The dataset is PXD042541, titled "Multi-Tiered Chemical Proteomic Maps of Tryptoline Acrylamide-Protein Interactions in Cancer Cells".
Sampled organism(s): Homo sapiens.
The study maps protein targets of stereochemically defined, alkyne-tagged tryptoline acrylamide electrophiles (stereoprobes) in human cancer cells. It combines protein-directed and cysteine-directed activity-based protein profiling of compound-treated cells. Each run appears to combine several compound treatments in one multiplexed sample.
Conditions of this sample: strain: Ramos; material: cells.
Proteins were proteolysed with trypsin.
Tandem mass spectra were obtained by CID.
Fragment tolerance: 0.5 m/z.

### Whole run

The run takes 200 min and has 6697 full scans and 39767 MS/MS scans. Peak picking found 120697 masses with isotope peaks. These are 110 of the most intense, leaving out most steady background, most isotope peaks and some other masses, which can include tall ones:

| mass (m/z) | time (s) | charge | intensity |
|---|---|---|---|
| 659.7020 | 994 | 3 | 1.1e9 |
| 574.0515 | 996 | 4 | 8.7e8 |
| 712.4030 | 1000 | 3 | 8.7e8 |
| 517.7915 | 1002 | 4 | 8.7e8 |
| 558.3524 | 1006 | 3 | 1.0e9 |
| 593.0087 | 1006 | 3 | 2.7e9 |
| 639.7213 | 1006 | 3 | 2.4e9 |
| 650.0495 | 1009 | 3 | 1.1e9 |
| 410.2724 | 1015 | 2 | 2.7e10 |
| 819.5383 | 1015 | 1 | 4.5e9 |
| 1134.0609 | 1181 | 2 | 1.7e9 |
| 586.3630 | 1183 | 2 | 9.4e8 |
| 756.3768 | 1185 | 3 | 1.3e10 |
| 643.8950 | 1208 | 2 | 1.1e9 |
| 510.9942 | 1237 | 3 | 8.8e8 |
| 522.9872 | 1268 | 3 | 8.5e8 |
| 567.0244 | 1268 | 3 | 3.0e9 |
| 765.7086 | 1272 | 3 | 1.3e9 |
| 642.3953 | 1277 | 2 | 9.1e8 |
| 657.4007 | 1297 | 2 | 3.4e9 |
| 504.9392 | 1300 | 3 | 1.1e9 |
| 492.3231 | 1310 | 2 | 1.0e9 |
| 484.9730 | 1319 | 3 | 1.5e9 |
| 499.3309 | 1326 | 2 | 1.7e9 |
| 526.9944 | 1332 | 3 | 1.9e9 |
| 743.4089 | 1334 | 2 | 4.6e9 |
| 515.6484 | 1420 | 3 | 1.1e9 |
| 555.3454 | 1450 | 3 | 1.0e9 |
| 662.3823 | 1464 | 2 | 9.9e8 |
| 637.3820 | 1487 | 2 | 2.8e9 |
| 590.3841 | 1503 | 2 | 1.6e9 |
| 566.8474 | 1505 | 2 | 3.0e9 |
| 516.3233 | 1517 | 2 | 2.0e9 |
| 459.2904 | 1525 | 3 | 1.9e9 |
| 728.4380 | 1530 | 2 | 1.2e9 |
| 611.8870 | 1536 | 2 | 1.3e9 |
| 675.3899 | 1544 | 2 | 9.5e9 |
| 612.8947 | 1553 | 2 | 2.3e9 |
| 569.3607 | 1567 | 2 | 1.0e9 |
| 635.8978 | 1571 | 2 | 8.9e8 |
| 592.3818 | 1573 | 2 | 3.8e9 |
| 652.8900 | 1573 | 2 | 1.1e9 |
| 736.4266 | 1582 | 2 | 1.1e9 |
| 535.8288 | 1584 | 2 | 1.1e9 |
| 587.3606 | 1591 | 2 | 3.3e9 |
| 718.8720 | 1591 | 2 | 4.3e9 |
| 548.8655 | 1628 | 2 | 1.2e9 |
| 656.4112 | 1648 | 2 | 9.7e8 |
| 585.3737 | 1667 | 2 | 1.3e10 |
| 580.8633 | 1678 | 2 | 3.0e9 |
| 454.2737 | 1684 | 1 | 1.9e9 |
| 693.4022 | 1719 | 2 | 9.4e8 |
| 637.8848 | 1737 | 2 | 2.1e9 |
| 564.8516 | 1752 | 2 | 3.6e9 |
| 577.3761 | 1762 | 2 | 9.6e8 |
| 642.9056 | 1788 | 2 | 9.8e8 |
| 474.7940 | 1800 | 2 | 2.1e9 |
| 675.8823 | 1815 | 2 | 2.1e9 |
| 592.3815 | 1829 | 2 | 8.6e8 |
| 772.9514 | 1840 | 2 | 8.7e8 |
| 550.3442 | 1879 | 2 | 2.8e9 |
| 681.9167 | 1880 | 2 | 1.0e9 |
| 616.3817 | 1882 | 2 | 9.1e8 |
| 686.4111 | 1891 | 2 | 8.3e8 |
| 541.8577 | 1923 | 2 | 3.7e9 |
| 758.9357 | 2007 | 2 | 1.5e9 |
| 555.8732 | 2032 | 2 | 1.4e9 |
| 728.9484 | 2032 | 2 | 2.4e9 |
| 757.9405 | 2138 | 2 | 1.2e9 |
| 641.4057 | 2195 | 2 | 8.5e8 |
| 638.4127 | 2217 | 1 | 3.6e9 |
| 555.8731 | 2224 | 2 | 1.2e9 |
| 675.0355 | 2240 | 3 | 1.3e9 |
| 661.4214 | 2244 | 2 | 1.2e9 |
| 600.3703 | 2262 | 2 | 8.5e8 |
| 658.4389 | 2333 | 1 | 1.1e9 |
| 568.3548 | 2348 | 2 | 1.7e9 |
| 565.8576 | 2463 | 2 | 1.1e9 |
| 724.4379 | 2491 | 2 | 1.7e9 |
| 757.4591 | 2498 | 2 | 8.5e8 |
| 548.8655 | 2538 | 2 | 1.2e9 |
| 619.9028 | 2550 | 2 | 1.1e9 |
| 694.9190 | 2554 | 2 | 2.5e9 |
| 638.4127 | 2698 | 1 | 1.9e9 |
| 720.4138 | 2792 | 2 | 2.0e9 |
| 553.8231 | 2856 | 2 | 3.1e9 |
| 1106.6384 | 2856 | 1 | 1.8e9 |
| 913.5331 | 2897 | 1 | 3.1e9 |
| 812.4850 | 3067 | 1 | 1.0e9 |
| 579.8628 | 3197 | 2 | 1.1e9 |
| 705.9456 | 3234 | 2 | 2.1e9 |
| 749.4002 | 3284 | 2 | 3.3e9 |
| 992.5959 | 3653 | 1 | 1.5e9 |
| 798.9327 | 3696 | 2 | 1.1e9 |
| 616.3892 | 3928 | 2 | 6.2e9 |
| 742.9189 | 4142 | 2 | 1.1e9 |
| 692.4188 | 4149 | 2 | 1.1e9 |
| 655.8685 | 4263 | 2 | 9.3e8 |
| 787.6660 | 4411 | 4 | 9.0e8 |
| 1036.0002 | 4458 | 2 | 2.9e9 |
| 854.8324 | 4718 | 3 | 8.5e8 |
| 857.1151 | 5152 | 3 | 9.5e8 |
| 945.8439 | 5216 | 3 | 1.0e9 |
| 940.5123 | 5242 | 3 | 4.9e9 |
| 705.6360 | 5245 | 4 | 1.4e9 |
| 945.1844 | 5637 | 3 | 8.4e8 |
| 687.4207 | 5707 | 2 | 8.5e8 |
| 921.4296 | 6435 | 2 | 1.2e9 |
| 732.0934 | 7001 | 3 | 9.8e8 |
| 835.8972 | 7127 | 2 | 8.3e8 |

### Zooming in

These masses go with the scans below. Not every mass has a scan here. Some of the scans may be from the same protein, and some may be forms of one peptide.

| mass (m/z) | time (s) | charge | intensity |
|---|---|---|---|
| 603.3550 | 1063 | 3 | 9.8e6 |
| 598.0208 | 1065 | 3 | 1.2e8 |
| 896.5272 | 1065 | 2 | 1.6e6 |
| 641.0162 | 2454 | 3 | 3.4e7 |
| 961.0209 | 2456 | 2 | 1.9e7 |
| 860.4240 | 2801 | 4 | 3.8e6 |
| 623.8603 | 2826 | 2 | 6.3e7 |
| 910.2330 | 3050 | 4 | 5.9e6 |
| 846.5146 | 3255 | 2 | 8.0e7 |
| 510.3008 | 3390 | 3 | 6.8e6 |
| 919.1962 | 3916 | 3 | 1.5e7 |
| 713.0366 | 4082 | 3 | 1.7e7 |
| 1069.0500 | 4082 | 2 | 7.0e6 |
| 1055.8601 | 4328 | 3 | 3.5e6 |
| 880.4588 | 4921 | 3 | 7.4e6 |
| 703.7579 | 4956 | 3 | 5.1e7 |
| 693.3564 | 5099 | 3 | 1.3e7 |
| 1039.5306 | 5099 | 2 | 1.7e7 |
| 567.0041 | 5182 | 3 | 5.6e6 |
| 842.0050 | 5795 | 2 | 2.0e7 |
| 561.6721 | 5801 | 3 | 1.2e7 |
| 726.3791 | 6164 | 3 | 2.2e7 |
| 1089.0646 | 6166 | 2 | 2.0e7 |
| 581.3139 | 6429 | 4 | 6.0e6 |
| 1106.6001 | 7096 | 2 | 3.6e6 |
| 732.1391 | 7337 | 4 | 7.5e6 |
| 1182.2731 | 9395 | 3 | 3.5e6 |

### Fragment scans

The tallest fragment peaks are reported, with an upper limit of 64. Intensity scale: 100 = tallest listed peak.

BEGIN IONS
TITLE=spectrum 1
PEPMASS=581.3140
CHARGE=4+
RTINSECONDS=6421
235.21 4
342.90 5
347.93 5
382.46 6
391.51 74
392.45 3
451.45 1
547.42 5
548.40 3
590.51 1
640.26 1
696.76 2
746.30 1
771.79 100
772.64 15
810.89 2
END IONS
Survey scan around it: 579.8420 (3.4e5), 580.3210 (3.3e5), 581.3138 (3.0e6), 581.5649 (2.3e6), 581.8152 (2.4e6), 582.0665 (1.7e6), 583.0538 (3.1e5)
Top hit: [+304.2071]-GDIIEVLERPDPHWWR
Reliability: almost certain
Protein: GRB2-related adapter protein (GRAP, Q13588)
Assignments:
y4^2	342.90
y5^2	391.51
y3	547.42
y3 M+1	548.40
b11^2	771.79

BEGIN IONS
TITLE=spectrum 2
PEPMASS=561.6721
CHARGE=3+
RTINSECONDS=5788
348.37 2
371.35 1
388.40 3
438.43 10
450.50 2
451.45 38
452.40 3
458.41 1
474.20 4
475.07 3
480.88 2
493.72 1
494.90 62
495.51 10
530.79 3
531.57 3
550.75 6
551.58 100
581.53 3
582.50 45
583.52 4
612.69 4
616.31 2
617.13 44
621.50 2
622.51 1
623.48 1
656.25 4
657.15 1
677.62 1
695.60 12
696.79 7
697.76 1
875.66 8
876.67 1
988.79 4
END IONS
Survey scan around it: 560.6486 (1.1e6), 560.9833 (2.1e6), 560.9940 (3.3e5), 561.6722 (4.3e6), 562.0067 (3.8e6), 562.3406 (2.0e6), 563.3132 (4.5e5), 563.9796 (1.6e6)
Top hit: [+304.2071]-QLAEEILMK[+304.2071]
Reliability: almost certain
Protein: GRB2-related adapter protein (GRAP, Q13588) (or a close relative)
Assignments:
y3^2	348.37
b5^2	438.43
y1	451.45
y1 M+1	452.40
b6^2	494.90
b7^2	551.58
y2	582.50
y2 M+1	583.52
b8^2	617.13
y3	695.60
y3 M+1	696.79
b5	875.66
b5 M+1	876.67
b6	988.79

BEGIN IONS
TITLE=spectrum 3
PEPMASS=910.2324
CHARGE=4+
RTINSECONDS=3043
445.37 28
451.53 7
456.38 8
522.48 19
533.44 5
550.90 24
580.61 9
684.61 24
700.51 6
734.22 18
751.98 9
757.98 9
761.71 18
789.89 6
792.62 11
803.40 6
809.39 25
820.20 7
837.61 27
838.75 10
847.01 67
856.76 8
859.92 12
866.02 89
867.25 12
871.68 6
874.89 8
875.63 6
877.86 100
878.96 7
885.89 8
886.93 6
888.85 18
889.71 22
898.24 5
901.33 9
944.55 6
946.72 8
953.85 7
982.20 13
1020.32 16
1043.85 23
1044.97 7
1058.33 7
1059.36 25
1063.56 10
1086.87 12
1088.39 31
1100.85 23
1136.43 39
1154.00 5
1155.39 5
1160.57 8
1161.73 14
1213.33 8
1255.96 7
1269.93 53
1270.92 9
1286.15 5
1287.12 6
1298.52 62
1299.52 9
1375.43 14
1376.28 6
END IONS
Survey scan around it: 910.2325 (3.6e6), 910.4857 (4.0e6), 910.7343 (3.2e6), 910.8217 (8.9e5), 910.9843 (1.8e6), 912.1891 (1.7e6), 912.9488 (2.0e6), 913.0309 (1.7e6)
Top hit: [+304.2071]-GLEC[+57.0215]PALQHRPSPASGPGPGPGLGPGPPDEK[+304.2071]
Reliability: almost certain
Protein: Rho GTPase-activating protein 30 (ARHGAP30, Q7Z6I6)
Assignments:
y5^2	445.37
y1	451.53
y7^2	522.48
y8^2	550.90
y2	580.61
y11^2	684.61
b10^2	734.22
b20^3	757.98
y13^2	761.71
y4	792.62
b22^3	809.39
b23^3	847.01
y5-18	871.68
b13^2	874.89
y5	889.71
y6	946.72
b15^2	953.85
b16^2 or b28^3	982.20
y7	1043.85
y7 M+1	1044.97
b18^2	1059.36
b30^3	1063.56
y21^2	1086.87
y8	1100.85
b20^2	1136.43
b22^2	1213.33
b23^2	1269.93
b24^2	1298.52
b26^2	1375.43

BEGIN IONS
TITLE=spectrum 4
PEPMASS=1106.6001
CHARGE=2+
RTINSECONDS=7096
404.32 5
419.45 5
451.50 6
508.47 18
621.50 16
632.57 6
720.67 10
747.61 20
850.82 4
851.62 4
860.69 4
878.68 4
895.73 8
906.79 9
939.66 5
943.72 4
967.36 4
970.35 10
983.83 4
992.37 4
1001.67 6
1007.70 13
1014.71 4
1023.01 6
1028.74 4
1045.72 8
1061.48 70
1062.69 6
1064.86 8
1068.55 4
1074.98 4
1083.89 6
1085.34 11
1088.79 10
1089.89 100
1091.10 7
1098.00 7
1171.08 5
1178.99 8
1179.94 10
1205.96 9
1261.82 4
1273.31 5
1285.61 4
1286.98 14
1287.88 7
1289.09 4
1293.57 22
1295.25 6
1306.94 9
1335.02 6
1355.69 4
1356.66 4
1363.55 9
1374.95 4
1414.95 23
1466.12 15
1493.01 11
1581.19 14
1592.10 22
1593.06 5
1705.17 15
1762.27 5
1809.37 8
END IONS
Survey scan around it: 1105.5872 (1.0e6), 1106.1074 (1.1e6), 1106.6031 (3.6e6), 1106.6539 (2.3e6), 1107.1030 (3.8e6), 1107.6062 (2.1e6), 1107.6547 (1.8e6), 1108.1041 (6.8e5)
Top hit: [+304.2071]-VLDDMEGNQWVLGK[+304.2071]
Reliability: almost certain
Protein: Serine/threonine-protein kinase VRK2 (VRK2, Q86Y07)
Assignments:
y1	451.50
y2	508.47
y3	621.50
b3	632.57
y4	720.67
b4	747.61
a5	850.82
b5-18	860.69
b5	878.68
y5	906.79
b6	1007.70
b7	1064.86
prec-18^2	1098.00
b8	1178.99
y8	1205.96
b9	1306.94
y9	1335.02
y10	1466.12
b10	1493.01
y11	1581.19
b11	1592.10
b11 M+1	1593.06
b12	1705.17
b13	1762.27
y13	1809.37

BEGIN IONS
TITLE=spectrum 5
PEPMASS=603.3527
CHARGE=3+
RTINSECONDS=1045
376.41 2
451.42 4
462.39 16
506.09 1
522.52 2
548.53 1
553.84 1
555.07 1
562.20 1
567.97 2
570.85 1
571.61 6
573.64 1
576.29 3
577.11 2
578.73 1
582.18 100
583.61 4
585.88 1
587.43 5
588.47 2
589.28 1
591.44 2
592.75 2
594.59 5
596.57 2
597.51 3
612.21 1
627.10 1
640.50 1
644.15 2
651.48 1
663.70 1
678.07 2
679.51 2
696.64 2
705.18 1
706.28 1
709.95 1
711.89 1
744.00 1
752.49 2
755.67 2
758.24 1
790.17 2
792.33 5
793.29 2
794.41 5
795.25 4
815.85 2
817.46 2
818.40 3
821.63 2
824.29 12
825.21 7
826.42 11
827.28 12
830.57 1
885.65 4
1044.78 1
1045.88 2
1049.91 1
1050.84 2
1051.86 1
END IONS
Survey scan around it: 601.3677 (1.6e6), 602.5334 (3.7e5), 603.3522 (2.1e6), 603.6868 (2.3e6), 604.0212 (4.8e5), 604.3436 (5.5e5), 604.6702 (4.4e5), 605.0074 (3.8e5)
Top hit: [+304.2071]-K[+304.2071]ADSM[+15.9949]EAK[+304.2071]
Reliability: highly likely
Protein: Rho GTPase-activating protein 30 (ARHGAP30, Q7Z6I6)
Assignments:
y1	451.42
b3^2	462.39
prec-18^3	597.51
y5	885.65

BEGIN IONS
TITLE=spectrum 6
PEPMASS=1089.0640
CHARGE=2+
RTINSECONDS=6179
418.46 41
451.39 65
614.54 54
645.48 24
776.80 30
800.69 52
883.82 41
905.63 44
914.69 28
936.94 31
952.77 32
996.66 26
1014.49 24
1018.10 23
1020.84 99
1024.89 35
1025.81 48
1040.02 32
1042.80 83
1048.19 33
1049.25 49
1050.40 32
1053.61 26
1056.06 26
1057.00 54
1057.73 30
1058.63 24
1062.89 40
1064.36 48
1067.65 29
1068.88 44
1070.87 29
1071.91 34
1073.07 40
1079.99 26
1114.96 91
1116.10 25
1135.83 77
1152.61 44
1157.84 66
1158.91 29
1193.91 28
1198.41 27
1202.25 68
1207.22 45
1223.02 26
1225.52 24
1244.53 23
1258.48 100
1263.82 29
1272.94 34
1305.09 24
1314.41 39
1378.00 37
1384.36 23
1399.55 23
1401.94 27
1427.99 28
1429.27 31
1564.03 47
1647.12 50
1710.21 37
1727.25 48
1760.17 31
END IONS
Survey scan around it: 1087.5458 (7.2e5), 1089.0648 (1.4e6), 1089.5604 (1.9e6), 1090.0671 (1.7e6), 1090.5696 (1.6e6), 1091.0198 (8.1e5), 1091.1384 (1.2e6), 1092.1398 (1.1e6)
Top hit: [+304.2071]-ILNMEDDQNWYK[+304.2071]
Reliability: almost certain
Protein: GRB2-related adapter protein (GRAP, Q13588) (or a close relative)
Assignments:
b1	418.46
y1	451.39
y2	614.54
b3	645.48
b4	776.80
y3	800.69
b5	905.63
y4	914.69
b6	1020.84
y5	1042.80
b7	1135.83
y6	1157.84
y6 M+1	1158.91
b8	1263.82
y7	1272.94
b9	1378.00
y8	1401.94
b10	1564.03
y10	1647.12
y11	1760.17

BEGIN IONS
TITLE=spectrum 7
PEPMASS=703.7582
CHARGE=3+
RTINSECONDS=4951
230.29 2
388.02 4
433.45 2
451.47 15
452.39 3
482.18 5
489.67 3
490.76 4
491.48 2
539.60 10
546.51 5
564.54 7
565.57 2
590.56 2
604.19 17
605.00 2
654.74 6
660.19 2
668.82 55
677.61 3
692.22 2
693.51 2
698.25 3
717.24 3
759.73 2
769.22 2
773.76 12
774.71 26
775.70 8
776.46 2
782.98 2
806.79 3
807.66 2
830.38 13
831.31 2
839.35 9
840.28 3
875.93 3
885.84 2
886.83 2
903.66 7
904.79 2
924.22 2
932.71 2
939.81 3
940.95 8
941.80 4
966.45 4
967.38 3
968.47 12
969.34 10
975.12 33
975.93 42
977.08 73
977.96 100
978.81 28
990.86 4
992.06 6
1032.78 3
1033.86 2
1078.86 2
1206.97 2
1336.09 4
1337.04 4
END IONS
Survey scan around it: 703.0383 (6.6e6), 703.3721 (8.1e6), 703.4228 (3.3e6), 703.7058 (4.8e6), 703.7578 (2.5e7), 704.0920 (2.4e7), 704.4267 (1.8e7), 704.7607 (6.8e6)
Top hit: [+304.2071]-QIFLRDEEPLLK[+304.2071]
Reliability: almost certain
Protein: GRB2-related adapter protein (GRAP, Q13588)
Assignments:
y4^2	388.02
y1	451.47
b6^2	539.60
y2	564.54
b7^2	604.19
b8^2	668.82
y3	677.61
b3	693.51
b9^2	717.24
b10^2 or y10-18^2	773.76
y4	774.71
y4 M+1	775.70
b11^2 or y11-18^2	830.38
y11^2	839.35
y5	903.66
y5 M+1	904.79
y6	1032.78
y6 M+1	1033.86

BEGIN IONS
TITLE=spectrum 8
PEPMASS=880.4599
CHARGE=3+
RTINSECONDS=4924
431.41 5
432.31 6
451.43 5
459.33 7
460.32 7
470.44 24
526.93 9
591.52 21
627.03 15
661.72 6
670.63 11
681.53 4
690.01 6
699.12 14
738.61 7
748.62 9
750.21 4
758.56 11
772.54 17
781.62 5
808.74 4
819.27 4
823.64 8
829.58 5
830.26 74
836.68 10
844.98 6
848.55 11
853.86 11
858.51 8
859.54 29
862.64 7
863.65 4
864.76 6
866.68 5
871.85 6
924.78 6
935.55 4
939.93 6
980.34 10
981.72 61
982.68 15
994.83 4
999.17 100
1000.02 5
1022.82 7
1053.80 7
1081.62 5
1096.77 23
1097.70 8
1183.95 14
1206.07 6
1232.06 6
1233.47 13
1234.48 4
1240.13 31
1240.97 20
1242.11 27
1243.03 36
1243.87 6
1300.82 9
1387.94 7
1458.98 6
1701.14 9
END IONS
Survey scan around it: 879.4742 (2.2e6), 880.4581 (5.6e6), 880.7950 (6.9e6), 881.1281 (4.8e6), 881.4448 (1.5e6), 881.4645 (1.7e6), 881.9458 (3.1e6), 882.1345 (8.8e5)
Top hit: [+304.2071]-SK[+304.2071]DIEASGFN[+0.9840]GTAAFMEVR
Reliability: almost certain
Protein: Rho GTPase-activating protein 30 (ARHGAP30, Q7Z6I6)
Assignments:
b3^2	470.44
b4^2	526.93
b5^2	591.52
b6^2	627.03
b7^2	670.63
y5	681.53
b8^2	699.12
y18^3	750.21
b9^2	772.54
y7	823.64
b10^2	830.26
b11^2	858.51
b13-18^2	935.55
b14^2	980.34
y9	981.72
y9 M+1	982.68
b15^2	1053.80
b17^2	1183.95
b18^2	1233.47
y12	1300.82

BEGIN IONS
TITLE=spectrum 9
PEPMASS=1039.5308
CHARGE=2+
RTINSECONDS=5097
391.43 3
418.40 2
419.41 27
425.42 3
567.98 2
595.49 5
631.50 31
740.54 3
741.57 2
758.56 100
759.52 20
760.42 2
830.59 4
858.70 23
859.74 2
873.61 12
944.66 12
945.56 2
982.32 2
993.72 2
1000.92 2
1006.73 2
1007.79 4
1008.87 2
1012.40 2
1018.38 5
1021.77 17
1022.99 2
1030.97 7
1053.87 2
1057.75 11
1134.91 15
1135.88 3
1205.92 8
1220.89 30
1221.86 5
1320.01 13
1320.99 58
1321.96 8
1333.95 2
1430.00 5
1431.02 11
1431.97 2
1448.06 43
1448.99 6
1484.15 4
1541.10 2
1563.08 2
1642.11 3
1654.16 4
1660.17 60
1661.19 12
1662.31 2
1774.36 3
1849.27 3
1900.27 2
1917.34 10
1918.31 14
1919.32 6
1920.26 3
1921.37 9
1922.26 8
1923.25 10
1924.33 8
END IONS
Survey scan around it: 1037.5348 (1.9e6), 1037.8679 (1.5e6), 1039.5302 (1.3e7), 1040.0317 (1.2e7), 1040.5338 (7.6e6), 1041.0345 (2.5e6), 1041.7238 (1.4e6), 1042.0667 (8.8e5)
Top hit: [+304.2071]-NPDQVYLADYGLSYR
Reliability: almost certain
Protein: Serine/threonine-protein kinase VRK2 (VRK2, Q86Y07)
Assignments:
a1	391.43
b1	419.41
y3	425.42
y5	595.49
b3	631.50
y6-18	740.54
y6	758.56
b5	858.70
b5 M+1	859.74
y7	873.61
y8	944.66
y8 M+1	945.56
a6	993.72
b6	1021.77
prec-18^2	1030.97
y9	1057.75
b7	1134.91
b7 M+1	1135.88
b8	1205.92
y10	1220.89
y10 M+1	1221.86
y11	1320.01
b9	1320.99
b9 M+1	1321.96
y12-18	1430.00
y12-17	1431.02
y12-17 M+1	1431.97
y12	1448.06
y12 M+1	1448.99
b10	1484.15
b11	1541.10
y13	1563.08
y14-18	1642.11
b12	1654.16
y14	1660.17
y14 M+1	1661.19

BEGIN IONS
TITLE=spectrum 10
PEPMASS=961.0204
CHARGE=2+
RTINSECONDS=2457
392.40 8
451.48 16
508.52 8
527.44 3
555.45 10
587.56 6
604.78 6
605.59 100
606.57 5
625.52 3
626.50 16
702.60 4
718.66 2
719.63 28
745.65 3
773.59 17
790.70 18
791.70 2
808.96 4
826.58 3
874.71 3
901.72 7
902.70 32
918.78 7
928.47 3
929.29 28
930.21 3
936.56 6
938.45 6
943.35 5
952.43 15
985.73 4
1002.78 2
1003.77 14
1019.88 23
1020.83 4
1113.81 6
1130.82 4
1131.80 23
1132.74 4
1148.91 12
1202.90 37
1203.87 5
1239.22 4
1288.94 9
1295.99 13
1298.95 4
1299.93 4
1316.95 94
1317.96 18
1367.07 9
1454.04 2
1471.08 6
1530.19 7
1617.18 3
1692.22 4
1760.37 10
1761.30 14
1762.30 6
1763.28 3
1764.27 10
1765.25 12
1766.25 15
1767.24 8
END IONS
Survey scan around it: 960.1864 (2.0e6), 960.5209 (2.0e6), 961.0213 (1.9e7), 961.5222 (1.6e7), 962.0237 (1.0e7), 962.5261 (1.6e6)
Top hit: [+304.2071]-SYAFETQANPGK[+304.2071]
Reliability: almost certain
Protein: Rho GTPase-activating protein 30 (ARHGAP30, Q7Z6I6)
Assignments:
b1	392.40
y1	451.48
y2	508.52
a2	527.44
b2	555.45
y3-18	587.56
y3	605.59
y3 M+1	606.57
b3	626.50
y4-17	702.60
y4	719.63
a4	745.65
b4	773.59
y5	790.70
y5 M+1	791.70
a5	874.71
y6-17	901.72
b5	902.70
y6	918.78
prec-18^2	952.43
b6-18	985.73
y7-17	1002.78
b6	1003.77
y7	1019.88
y7 M+1	1020.83
b7-18	1113.81
y8-18	1130.82
b7	1131.80
b7 M+1	1132.74
y8	1148.91
b8	1202.90
b8 M+1	1203.87
a9	1288.94
y9	1295.99
b9-18	1298.95
b9-17	1299.93
b9	1316.95
b9 M+1	1317.96
y10	1367.07
b11-17	1454.04
b11	1471.08
y11	1530.19

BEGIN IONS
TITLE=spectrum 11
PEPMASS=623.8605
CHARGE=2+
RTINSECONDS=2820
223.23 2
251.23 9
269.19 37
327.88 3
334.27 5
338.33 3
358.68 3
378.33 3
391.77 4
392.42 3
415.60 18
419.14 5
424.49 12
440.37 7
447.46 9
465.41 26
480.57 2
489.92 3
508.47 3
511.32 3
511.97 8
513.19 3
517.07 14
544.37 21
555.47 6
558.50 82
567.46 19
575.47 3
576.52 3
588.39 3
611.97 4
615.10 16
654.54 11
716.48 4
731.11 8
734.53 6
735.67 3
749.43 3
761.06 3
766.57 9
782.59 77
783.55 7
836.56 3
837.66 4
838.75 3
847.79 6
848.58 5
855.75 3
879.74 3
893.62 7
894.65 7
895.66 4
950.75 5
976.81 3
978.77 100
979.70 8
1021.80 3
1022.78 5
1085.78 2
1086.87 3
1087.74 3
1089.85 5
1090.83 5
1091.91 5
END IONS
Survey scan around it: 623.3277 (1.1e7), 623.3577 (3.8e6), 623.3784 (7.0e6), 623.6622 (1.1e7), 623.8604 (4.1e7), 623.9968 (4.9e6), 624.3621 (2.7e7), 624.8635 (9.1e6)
Top hit: [+304.2071]-SYVQPVHL
Reliability: almost certain
Protein: GRB2-related adapter protein (GRAP, Q13588)
Assignments:
y2-18	251.23
y2	269.19
b1	392.42
y4-18	447.46
y4	465.41
b2	555.47
b7^2	558.50
y5-18	575.47
prec-18^2	615.10
b3	654.54
b4	782.59
b4 M+1	783.55
y7	855.75
b5	879.74
b6	978.77
b6 M+1	979.70

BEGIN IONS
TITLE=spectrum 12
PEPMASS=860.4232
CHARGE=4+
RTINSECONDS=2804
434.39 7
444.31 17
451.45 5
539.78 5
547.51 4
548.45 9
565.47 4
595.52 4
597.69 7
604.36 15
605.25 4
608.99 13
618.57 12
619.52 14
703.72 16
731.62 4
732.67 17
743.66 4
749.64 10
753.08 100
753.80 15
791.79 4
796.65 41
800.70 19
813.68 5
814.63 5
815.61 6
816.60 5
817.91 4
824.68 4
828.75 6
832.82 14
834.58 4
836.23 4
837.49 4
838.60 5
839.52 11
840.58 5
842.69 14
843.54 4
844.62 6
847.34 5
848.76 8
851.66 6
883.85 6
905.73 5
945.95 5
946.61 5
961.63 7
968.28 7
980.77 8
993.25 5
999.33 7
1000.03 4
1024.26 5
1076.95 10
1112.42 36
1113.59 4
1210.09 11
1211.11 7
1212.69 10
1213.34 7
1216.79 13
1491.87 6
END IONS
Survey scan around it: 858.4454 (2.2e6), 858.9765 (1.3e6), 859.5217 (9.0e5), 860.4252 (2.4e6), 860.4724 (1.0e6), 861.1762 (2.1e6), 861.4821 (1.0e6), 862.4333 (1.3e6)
Top hit: [+304.2071]-SAK[+304.2071]PQDAVVPESSSC[+57.0215]APSANGWC[+57.0215]PGDR
Reliability: highly likely
Protein: Ubiquitin carboxyl-terminal hydrolase 36 (USP36, Q9P275)
Assignments:
y4	444.31
y5	604.36
y5 M+1	605.25
y11^2	608.99
b6^2	618.57
b8^2	703.72
b9^2	753.08
y7	847.34
y8	961.63
b15^2	1076.95
b16^2	1112.42
y11	1216.79

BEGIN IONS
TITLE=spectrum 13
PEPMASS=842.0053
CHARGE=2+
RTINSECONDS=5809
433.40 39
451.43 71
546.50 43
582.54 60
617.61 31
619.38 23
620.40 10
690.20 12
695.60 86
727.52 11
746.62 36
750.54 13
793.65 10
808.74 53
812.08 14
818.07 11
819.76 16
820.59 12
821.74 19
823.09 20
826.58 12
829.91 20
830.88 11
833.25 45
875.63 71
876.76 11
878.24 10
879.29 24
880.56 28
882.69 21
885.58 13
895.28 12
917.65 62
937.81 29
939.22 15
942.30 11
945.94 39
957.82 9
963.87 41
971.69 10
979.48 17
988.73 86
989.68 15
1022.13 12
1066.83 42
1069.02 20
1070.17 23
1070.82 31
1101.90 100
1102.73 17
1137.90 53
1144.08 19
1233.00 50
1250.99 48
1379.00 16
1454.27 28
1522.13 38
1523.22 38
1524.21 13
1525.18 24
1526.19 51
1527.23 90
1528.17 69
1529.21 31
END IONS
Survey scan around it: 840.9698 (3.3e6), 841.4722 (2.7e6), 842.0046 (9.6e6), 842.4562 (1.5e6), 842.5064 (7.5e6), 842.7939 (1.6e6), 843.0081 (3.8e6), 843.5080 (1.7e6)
Same neutral mass as scan 2, at another charge and at about the same time. Recurring here: scan 2's b5, b6, y1, y2 and y3.
Top hit: [+304.2071]-QLAEEILMK[+304.2071]
Reliability: almost certain
Protein: GRB2-related adapter protein (GRAP, Q13588) (or a close relative)
Assignments:
b1	433.40
y1	451.43
b2	546.50
y2	582.54
b3	617.61
y3	695.60
b4	746.62
y4	808.74
prec-18^2	833.25
b5	875.63
b5 M+1	876.76
y5	937.81
b6-17	971.69
b6	988.73
b6 M+1	989.68
y6	1066.83
b7	1101.90
b7 M+1	1102.73
y7	1137.90
b8	1233.00
y8	1250.99

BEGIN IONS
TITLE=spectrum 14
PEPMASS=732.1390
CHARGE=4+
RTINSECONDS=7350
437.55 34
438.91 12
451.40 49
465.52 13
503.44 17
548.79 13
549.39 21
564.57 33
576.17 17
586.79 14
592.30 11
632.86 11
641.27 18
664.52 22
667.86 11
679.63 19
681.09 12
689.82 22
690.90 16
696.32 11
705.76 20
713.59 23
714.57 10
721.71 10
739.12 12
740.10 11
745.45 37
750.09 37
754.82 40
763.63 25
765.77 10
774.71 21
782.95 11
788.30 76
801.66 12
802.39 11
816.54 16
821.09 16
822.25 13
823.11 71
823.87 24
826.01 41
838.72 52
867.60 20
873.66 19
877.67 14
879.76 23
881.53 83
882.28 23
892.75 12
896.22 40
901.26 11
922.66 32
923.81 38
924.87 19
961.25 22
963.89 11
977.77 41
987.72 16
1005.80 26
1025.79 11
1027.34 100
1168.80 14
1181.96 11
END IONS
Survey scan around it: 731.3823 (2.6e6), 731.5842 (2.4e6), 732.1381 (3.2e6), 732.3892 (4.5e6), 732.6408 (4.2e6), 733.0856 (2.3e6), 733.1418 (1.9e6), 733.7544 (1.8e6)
Top hit: [+304.2071]-MLDVLEYIHENEYVHGDIK[+304.2071]
Reliability: almost certain
Protein: Serine/threonine-protein kinase VRK2 (VRK2, Q86Y07)
Assignments:
y5^2	437.55
y1	451.40
b2 or y11^3	549.39
y2	564.57
b3	664.52
y3	679.63
b16^3	750.09
y10^2	754.82
b4	763.63
b10^2	774.71
b17^3	788.30
y11^2	823.11
b18^3	826.01
y5	873.66
y12^2	879.76
b12^2	896.22
y13^2	961.25
b13^2	977.77
b6-18	987.72
b6	1005.80
y14^2	1025.79
b14^2	1027.34
b7	1168.80
b17^2	1181.96

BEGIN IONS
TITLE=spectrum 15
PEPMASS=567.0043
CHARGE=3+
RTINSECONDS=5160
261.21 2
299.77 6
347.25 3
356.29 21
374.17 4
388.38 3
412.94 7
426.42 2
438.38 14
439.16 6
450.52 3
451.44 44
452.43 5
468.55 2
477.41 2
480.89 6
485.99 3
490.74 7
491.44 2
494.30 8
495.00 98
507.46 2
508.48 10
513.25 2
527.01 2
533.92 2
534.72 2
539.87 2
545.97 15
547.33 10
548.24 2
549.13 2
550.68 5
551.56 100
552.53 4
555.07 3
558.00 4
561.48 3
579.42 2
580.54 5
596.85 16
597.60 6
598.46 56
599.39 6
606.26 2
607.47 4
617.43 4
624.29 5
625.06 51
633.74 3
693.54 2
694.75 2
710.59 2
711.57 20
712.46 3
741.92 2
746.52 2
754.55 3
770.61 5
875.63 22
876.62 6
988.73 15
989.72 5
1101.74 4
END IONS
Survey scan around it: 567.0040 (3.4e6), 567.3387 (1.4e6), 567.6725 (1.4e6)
Compared with scan 13, the neutral mass is about 16.00 Da heavier. The peaks in common include scan 13's b3, b4, b5, b6, b7 and y1. Shifted by that mass: scan 13's y2 to 598.46, y3 to 711.57.
Top hit: [+304.2071]-QLAEEILM[+15.9949]K[+304.2071]
Reliability: almost certain
Protein: GRB2-related adapter protein (GRAP, Q13588) (or a close relative)
Assignments:
y2^2	299.77
y3^2	356.29
y4^2	412.94
b5^2	438.38
y1	451.44
y1 M+1	452.43
y5^2	477.41
b6^2	495.00
b7^2	551.56
y2	598.46
b3	617.43
b8^2	625.06
y3-18	693.54
y3	711.57
y3 M+1	712.46
b4	746.52
b5	875.63
b5 M+1	876.62
b6	988.73
b6 M+1	989.72
b7	1101.74

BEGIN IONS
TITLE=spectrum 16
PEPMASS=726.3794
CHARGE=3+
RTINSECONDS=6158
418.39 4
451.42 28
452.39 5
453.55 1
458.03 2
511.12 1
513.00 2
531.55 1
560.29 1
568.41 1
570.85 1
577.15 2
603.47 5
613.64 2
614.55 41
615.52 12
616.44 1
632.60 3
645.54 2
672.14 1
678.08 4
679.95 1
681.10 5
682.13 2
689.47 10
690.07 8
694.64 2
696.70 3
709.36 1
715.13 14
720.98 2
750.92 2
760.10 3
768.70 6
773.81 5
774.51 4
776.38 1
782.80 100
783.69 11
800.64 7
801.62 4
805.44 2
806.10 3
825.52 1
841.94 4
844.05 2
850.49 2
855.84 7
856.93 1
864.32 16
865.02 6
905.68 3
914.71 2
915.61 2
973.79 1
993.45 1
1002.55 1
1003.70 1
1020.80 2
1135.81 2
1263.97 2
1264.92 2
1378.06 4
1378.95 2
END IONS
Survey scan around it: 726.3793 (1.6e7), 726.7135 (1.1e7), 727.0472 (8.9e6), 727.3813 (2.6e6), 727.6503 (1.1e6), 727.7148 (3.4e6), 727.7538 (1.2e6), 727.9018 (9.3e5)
The same neutral mass as scan 6, in a different charge state and at about the same time. Shared peaks include that scan's b1, b5, b7, y1, y2 and y3.
Top hit: [+304.2071]-ILNMEDDQNWYK[+304.2071]
Reliability: almost certain
Protein: GRB2-related adapter protein (GRAP, Q13588) (or a close relative)
Assignments:
b1	418.39
y1	451.42
y1 M+1	452.39
y4^2	458.03
y2	614.55
y2 M+1	615.52
b8^2	632.60
b9^2	689.47
b10^2	782.80
y3	800.64
y3 M+1	801.62
b11^2	864.32
b5	905.68
b7	1135.81

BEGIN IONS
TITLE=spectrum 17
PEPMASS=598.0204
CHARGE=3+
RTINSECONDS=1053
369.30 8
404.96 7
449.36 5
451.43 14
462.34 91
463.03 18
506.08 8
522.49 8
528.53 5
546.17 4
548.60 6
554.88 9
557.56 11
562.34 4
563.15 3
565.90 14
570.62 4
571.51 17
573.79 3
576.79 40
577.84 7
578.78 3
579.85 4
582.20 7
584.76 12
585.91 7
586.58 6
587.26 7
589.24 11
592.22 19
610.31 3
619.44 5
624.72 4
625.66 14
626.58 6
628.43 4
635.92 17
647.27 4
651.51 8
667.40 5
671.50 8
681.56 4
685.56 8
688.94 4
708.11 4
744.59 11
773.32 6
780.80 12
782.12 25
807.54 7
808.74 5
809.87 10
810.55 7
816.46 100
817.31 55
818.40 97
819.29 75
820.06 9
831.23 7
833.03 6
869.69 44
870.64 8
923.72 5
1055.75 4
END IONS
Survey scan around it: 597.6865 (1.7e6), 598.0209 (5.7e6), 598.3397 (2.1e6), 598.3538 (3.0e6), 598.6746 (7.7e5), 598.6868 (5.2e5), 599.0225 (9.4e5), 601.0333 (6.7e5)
Relative to scan 5, this peptide measures about 16.00 Da lighter. Recurring here: that scan's b3^2 and y1. Moved by the same mass: that scan's y5 to 869.69.
Top hit: [+304.2071]-K[+304.2071]ADSMEAK[+304.2071]
Reliability: almost certain
Protein: Rho GTPase-activating protein 30 (ARHGAP30, Q7Z6I6)
Assignments:
y1	451.43
b3^2	462.34
b4^2	506.08
y2	522.49
y7^2	528.53
b5^2	571.51
prec-18^3	592.22
b6^2	635.92
y3	651.51
b7^2	671.50
y5	869.69
y5 M+1	870.64
b3	923.72
y7	1055.75

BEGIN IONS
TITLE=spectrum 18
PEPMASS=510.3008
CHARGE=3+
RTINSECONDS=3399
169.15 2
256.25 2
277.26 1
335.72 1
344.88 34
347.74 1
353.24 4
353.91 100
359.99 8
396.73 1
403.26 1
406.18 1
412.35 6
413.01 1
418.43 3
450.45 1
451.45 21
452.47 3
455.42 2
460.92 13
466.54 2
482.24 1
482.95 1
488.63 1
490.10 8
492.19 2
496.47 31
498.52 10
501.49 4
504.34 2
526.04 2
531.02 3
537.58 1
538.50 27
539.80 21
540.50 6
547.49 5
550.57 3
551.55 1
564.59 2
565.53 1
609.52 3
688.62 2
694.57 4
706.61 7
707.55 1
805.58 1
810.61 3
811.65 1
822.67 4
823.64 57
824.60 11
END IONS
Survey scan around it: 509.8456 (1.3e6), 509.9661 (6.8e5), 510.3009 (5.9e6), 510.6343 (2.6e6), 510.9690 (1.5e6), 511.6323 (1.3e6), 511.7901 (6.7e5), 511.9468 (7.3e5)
Top hit: [+304.2071]-IEFEPASK[+304.2071]
Reliability: almost certain
Protein: Ubiquitin carboxyl-terminal hydrolase 36 (USP36, Q9P275)
Assignments:
y4-18^2	344.88
y4^2	353.91
b4^2	412.35
y1	451.45
y1 M+1	452.47
b5^2	460.92
y6^2	492.19
b6^2	496.47
b7-18^2	531.02
y2	538.50
b7^2	539.80
b2	547.49
y3	609.52
y4-18	688.62
b3	694.57
y4	706.61
y4 M+1	707.55
b4	823.64
b4 M+1	824.60

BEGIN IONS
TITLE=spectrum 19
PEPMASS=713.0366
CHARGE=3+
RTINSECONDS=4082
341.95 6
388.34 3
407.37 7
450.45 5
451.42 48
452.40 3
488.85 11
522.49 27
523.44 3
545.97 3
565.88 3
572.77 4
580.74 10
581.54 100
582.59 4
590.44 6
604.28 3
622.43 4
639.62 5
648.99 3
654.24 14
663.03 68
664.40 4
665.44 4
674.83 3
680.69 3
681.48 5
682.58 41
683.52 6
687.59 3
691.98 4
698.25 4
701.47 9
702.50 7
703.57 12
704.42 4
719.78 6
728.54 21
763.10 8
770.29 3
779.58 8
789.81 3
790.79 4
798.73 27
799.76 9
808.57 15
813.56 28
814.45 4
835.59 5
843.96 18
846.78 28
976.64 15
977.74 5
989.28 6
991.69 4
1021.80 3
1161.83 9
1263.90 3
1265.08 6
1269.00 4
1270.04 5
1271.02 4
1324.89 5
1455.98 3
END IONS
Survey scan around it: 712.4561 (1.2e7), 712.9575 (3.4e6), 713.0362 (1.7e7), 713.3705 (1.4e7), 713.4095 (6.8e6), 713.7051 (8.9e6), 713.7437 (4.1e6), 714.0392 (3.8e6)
Top hit: [+304.2071]-ADVLSGENAYMC[+57.0215]AK[+304.2071]
Reliability: almost certain
Protein: Ubiquitin carboxyl-terminal hydrolase 36 (USP36, Q9P275)
Assignments:
y3^2	341.95
y4^2	407.37
y1	451.42
y1 M+1	452.40
b7^2 or y5^2	488.85
y2	522.49
y2 M+1	523.44
b8^2	545.97
y7^2 or b9^2	581.54
b3	590.44
b10-18^2	654.24
b10^2	663.03
y3	682.58
y3 M+1	683.52
b4	703.57
b4 M+1	704.42
b11^2	728.54
b12^2	808.57
y4	813.56
y4 M+1	814.45
b13^2	843.96
y5 or b7	976.64
y7 or b9	1161.83
b10	1324.89
b11	1455.98

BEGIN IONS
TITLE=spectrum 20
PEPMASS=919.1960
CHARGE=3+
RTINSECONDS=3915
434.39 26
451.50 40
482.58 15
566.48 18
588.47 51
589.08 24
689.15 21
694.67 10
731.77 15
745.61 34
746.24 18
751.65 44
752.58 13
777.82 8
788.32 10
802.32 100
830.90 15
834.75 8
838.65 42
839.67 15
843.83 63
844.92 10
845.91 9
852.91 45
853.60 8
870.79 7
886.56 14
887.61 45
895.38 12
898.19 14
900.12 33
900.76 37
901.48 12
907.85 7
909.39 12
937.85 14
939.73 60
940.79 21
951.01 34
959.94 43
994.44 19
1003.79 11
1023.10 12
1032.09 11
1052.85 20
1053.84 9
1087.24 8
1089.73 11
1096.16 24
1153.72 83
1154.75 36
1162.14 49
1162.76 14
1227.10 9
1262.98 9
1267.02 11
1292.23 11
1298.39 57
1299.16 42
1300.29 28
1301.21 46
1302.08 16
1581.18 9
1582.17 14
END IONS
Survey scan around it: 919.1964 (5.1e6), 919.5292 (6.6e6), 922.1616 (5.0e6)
Top hit: [+304.2071]-EPK[+304.2071]PDSNLLTITSGQDK[+304.2071]
Reliability: almost certain
Protein: Protein AF-9 (MLLT3, P42568)
Assignments:
b1	434.39
y1	451.50
b3^2	482.58
y2	566.48
b5^2	588.47
b7^2	689.15
y3	694.67
b8^2	745.61
y4	751.65
y4 M+1	752.58
b9^2	802.32
y5	838.65
y5 M+1	839.67
b10-18^2	843.83
b10^2	852.91
b11^2	909.39
y6	939.73
y6 M+1	940.79
b12^2	959.94
b13-18^2	994.44
y7	1052.85
y7 M+1	1053.84
y16^2	1162.14
b6	1262.98
y9	1267.02
y12	1581.18

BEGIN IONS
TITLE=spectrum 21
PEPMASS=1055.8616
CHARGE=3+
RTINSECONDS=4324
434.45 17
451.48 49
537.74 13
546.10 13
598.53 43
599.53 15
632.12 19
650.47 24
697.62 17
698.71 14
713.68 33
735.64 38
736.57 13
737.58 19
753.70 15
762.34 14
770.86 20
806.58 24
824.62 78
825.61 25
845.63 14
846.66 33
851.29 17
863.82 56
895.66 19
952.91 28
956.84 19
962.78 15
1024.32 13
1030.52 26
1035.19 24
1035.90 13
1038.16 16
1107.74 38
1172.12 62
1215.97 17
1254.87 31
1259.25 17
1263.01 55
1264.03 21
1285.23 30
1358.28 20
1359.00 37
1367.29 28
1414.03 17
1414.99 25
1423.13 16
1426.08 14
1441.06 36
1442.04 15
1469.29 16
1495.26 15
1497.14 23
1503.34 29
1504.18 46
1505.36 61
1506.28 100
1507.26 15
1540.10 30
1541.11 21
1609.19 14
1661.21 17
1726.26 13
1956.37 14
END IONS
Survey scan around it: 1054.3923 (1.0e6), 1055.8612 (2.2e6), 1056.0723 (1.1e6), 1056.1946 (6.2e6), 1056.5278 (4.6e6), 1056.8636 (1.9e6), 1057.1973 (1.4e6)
Top hit: [+304.2071]-ESESSPGEFSVSVNYGDQVQHFK[+304.2071]
Reliability: almost certain
Protein: GRB2-related adapter protein (GRAP, Q13588)
Assignments:
b1	434.45
y1	451.48
y6^2	546.10
y2	598.53
y2 M+1	599.53
y8^2	632.12
b3	650.47
y9^2	713.68
y3	735.64
y3 M+1	736.57
b4	737.58
y10^2	770.86
b5-18	806.58
b5	824.62
b5 M+1	825.61
y4-18	845.63
y4-17	846.66
y4 or y12^2	863.82
b15^2	952.91
y14^2	956.84
y5	962.78
y15^2	1030.52
b8	1107.74
b9	1254.87
y8	1263.01
y8 M+1	1264.03
y9	1426.08
b11	1441.06
b11 M+1	1442.04
y10	1540.10
y10 M+1	1541.11
y12	1726.26

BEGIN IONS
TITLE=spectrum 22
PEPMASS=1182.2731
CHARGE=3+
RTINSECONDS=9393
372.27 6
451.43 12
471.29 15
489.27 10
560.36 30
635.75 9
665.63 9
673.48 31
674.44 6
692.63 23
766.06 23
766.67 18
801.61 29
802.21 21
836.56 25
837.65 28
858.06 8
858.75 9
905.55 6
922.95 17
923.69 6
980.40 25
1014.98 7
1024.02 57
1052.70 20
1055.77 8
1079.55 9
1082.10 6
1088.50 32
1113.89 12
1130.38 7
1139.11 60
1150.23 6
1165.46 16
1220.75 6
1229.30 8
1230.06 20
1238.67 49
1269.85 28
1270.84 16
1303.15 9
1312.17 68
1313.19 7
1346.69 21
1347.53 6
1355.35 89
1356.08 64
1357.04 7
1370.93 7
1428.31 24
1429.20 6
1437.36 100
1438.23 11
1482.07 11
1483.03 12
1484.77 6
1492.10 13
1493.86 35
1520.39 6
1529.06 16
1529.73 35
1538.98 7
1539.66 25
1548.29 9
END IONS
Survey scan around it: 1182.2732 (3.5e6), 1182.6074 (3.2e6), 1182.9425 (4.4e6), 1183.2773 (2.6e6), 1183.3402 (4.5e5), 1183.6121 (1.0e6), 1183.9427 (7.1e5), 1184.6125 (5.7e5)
Top hit: [+42.0106]-MESVALYSFQATESDELAFNK[+304.2071]GDTLK[+304.2071]
Reliability: almost certain
Protein: GRB2-related adapter protein (GRAP, Q13588) (or a close relative)
Assignments:
b3-18	372.27
y1	451.43
b4-18	471.29
b4	489.27
b5	560.36
y6^2 or b11^2	635.75
y3	665.63
b6	673.48
b6 M+1	674.44
y7^2	692.63
y8^2	766.06
y9^2	801.61
b7	836.56
y5	837.65
y10^2	858.06
b8-18	905.55
y11^2	922.95
b8	923.69
y12^2	980.40
y13^2	1024.02
b9-18 or y23^3	1052.70
y14^2	1088.50
y16-18^2	1165.46
y17-18^2	1229.30
y6	1269.85
y6 M+1	1270.84
y18^2	1312.17
y19^2	1355.35
b12	1370.93
y22^2	1529.06
b25-18^2	1538.98

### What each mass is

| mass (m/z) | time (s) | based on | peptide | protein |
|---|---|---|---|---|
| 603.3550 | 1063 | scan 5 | [+304.2071]-K[+304.2071]ADSM[+15.9949]EAK[+304.2071] | ARHGAP30 |
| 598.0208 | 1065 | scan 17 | [+304.2071]-K[+304.2071]ADSMEAK[+304.2071] | ARHGAP30 |
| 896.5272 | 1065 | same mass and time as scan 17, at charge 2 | [+304.2071]-K[+304.2071]ADSMEAK[+304.2071] | ARHGAP30 |
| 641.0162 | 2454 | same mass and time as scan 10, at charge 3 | [+304.2071]-SYAFETQANPGK[+304.2071] | ARHGAP30 |
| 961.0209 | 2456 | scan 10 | [+304.2071]-SYAFETQANPGK[+304.2071] | ARHGAP30 |
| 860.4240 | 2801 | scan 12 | [+304.2071]-SAK[+304.2071]PQDAVVPESSSC[+57.0215]APSANGWC[+57.0215]PGDR | USP36 |
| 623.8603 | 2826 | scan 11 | [+304.2071]-SYVQPVHL | GRAP |
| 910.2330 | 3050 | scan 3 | [+304.2071]-GLEC[+57.0215]PALQHRPSPASGPGPGPGLGPGPPDEK[+304.2071] | ARHGAP30 |
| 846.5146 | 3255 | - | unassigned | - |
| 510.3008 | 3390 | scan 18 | [+304.2071]-IEFEPASK[+304.2071] | USP36 |
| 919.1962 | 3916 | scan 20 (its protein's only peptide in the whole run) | [+304.2071]-EPK[+304.2071]PDSNLLTITSGQDK[+304.2071] | MLLT3 (rests on one peptide) |
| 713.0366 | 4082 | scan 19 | [+304.2071]-ADVLSGENAYMC[+57.0215]AK[+304.2071] | USP36 |
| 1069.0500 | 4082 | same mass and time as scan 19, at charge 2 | [+304.2071]-ADVLSGENAYMC[+57.0215]AK[+304.2071] | USP36 |
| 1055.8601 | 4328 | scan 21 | [+304.2071]-ESESSPGEFSVSVNYGDQVQHFK[+304.2071] | GRAP |
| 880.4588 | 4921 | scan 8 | [+304.2071]-SK[+304.2071]DIEASGFN[+0.9840]GTAAFMEVR | ARHGAP30 |
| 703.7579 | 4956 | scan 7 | [+304.2071]-QIFLRDEEPLLK[+304.2071] | GRAP |
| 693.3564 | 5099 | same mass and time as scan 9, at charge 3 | [+304.2071]-NPDQVYLADYGLSYR | VRK2 |
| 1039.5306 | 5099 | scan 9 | [+304.2071]-NPDQVYLADYGLSYR | VRK2 |
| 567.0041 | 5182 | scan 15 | [+304.2071]-QLAEEILM[+15.9949]K[+304.2071] | GRAP (or a close relative) |
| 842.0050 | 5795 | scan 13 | [+304.2071]-QLAEEILMK[+304.2071] | GRAP (or a close relative) |
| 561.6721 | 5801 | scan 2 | [+304.2071]-QLAEEILMK[+304.2071] | GRAP (or a close relative) |
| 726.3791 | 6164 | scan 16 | [+304.2071]-ILNMEDDQNWYK[+304.2071] | GRAP (or a close relative) |
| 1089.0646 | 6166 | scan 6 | [+304.2071]-ILNMEDDQNWYK[+304.2071] | GRAP (or a close relative) |
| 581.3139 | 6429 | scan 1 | [+304.2071]-GDIIEVLERPDPHWWR | GRAP |
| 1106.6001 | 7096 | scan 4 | [+304.2071]-VLDDMEGNQWVLGK[+304.2071] | VRK2 |
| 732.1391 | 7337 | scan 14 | [+304.2071]-MLDVLEYIHENEYVHGDIK[+304.2071] | VRK2 |
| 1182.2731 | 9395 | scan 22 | [+42.0106]-MESVALYSFQATESDELAFNK[+304.2071]GDTLK[+304.2071] | GRAP (or a close relative) |

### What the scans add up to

- Scans 1, 2, 6, 7, 11, 13, 15, 16, 21 and 22: 7 peptides of GRB2-related adapter protein (GRAP, Q13588). These scans cover residues 1-38, 68-76, 87-109, 145-156, 182-197 and 210-217 of its 217 residues. 3 of the peptides could also come from a close relative.
- Scans 3, 5, 8, 10 and 17: 4 peptides of Rho GTPase-activating protein 30 (ARHGAP30, Q7Z6I6). These scans cover residues 180-198, 446-476, 725-732 and 1086-1097 of its 1101 residues.
- Scans 4, 9 and 14: 3 peptides of Serine/threonine-protein kinase VRK2 (VRK2, Q86Y07). These scans cover residues 20-33, 150-168 and 178-192 of its 508 residues.
- Scans 12, 18 and 19: 3 peptides of Ubiquitin carboxyl-terminal hydrolase 36 (USP36, Q9P275). These scans cover residues 40-47, 291-304 and 980-1006 of its 1123 residues.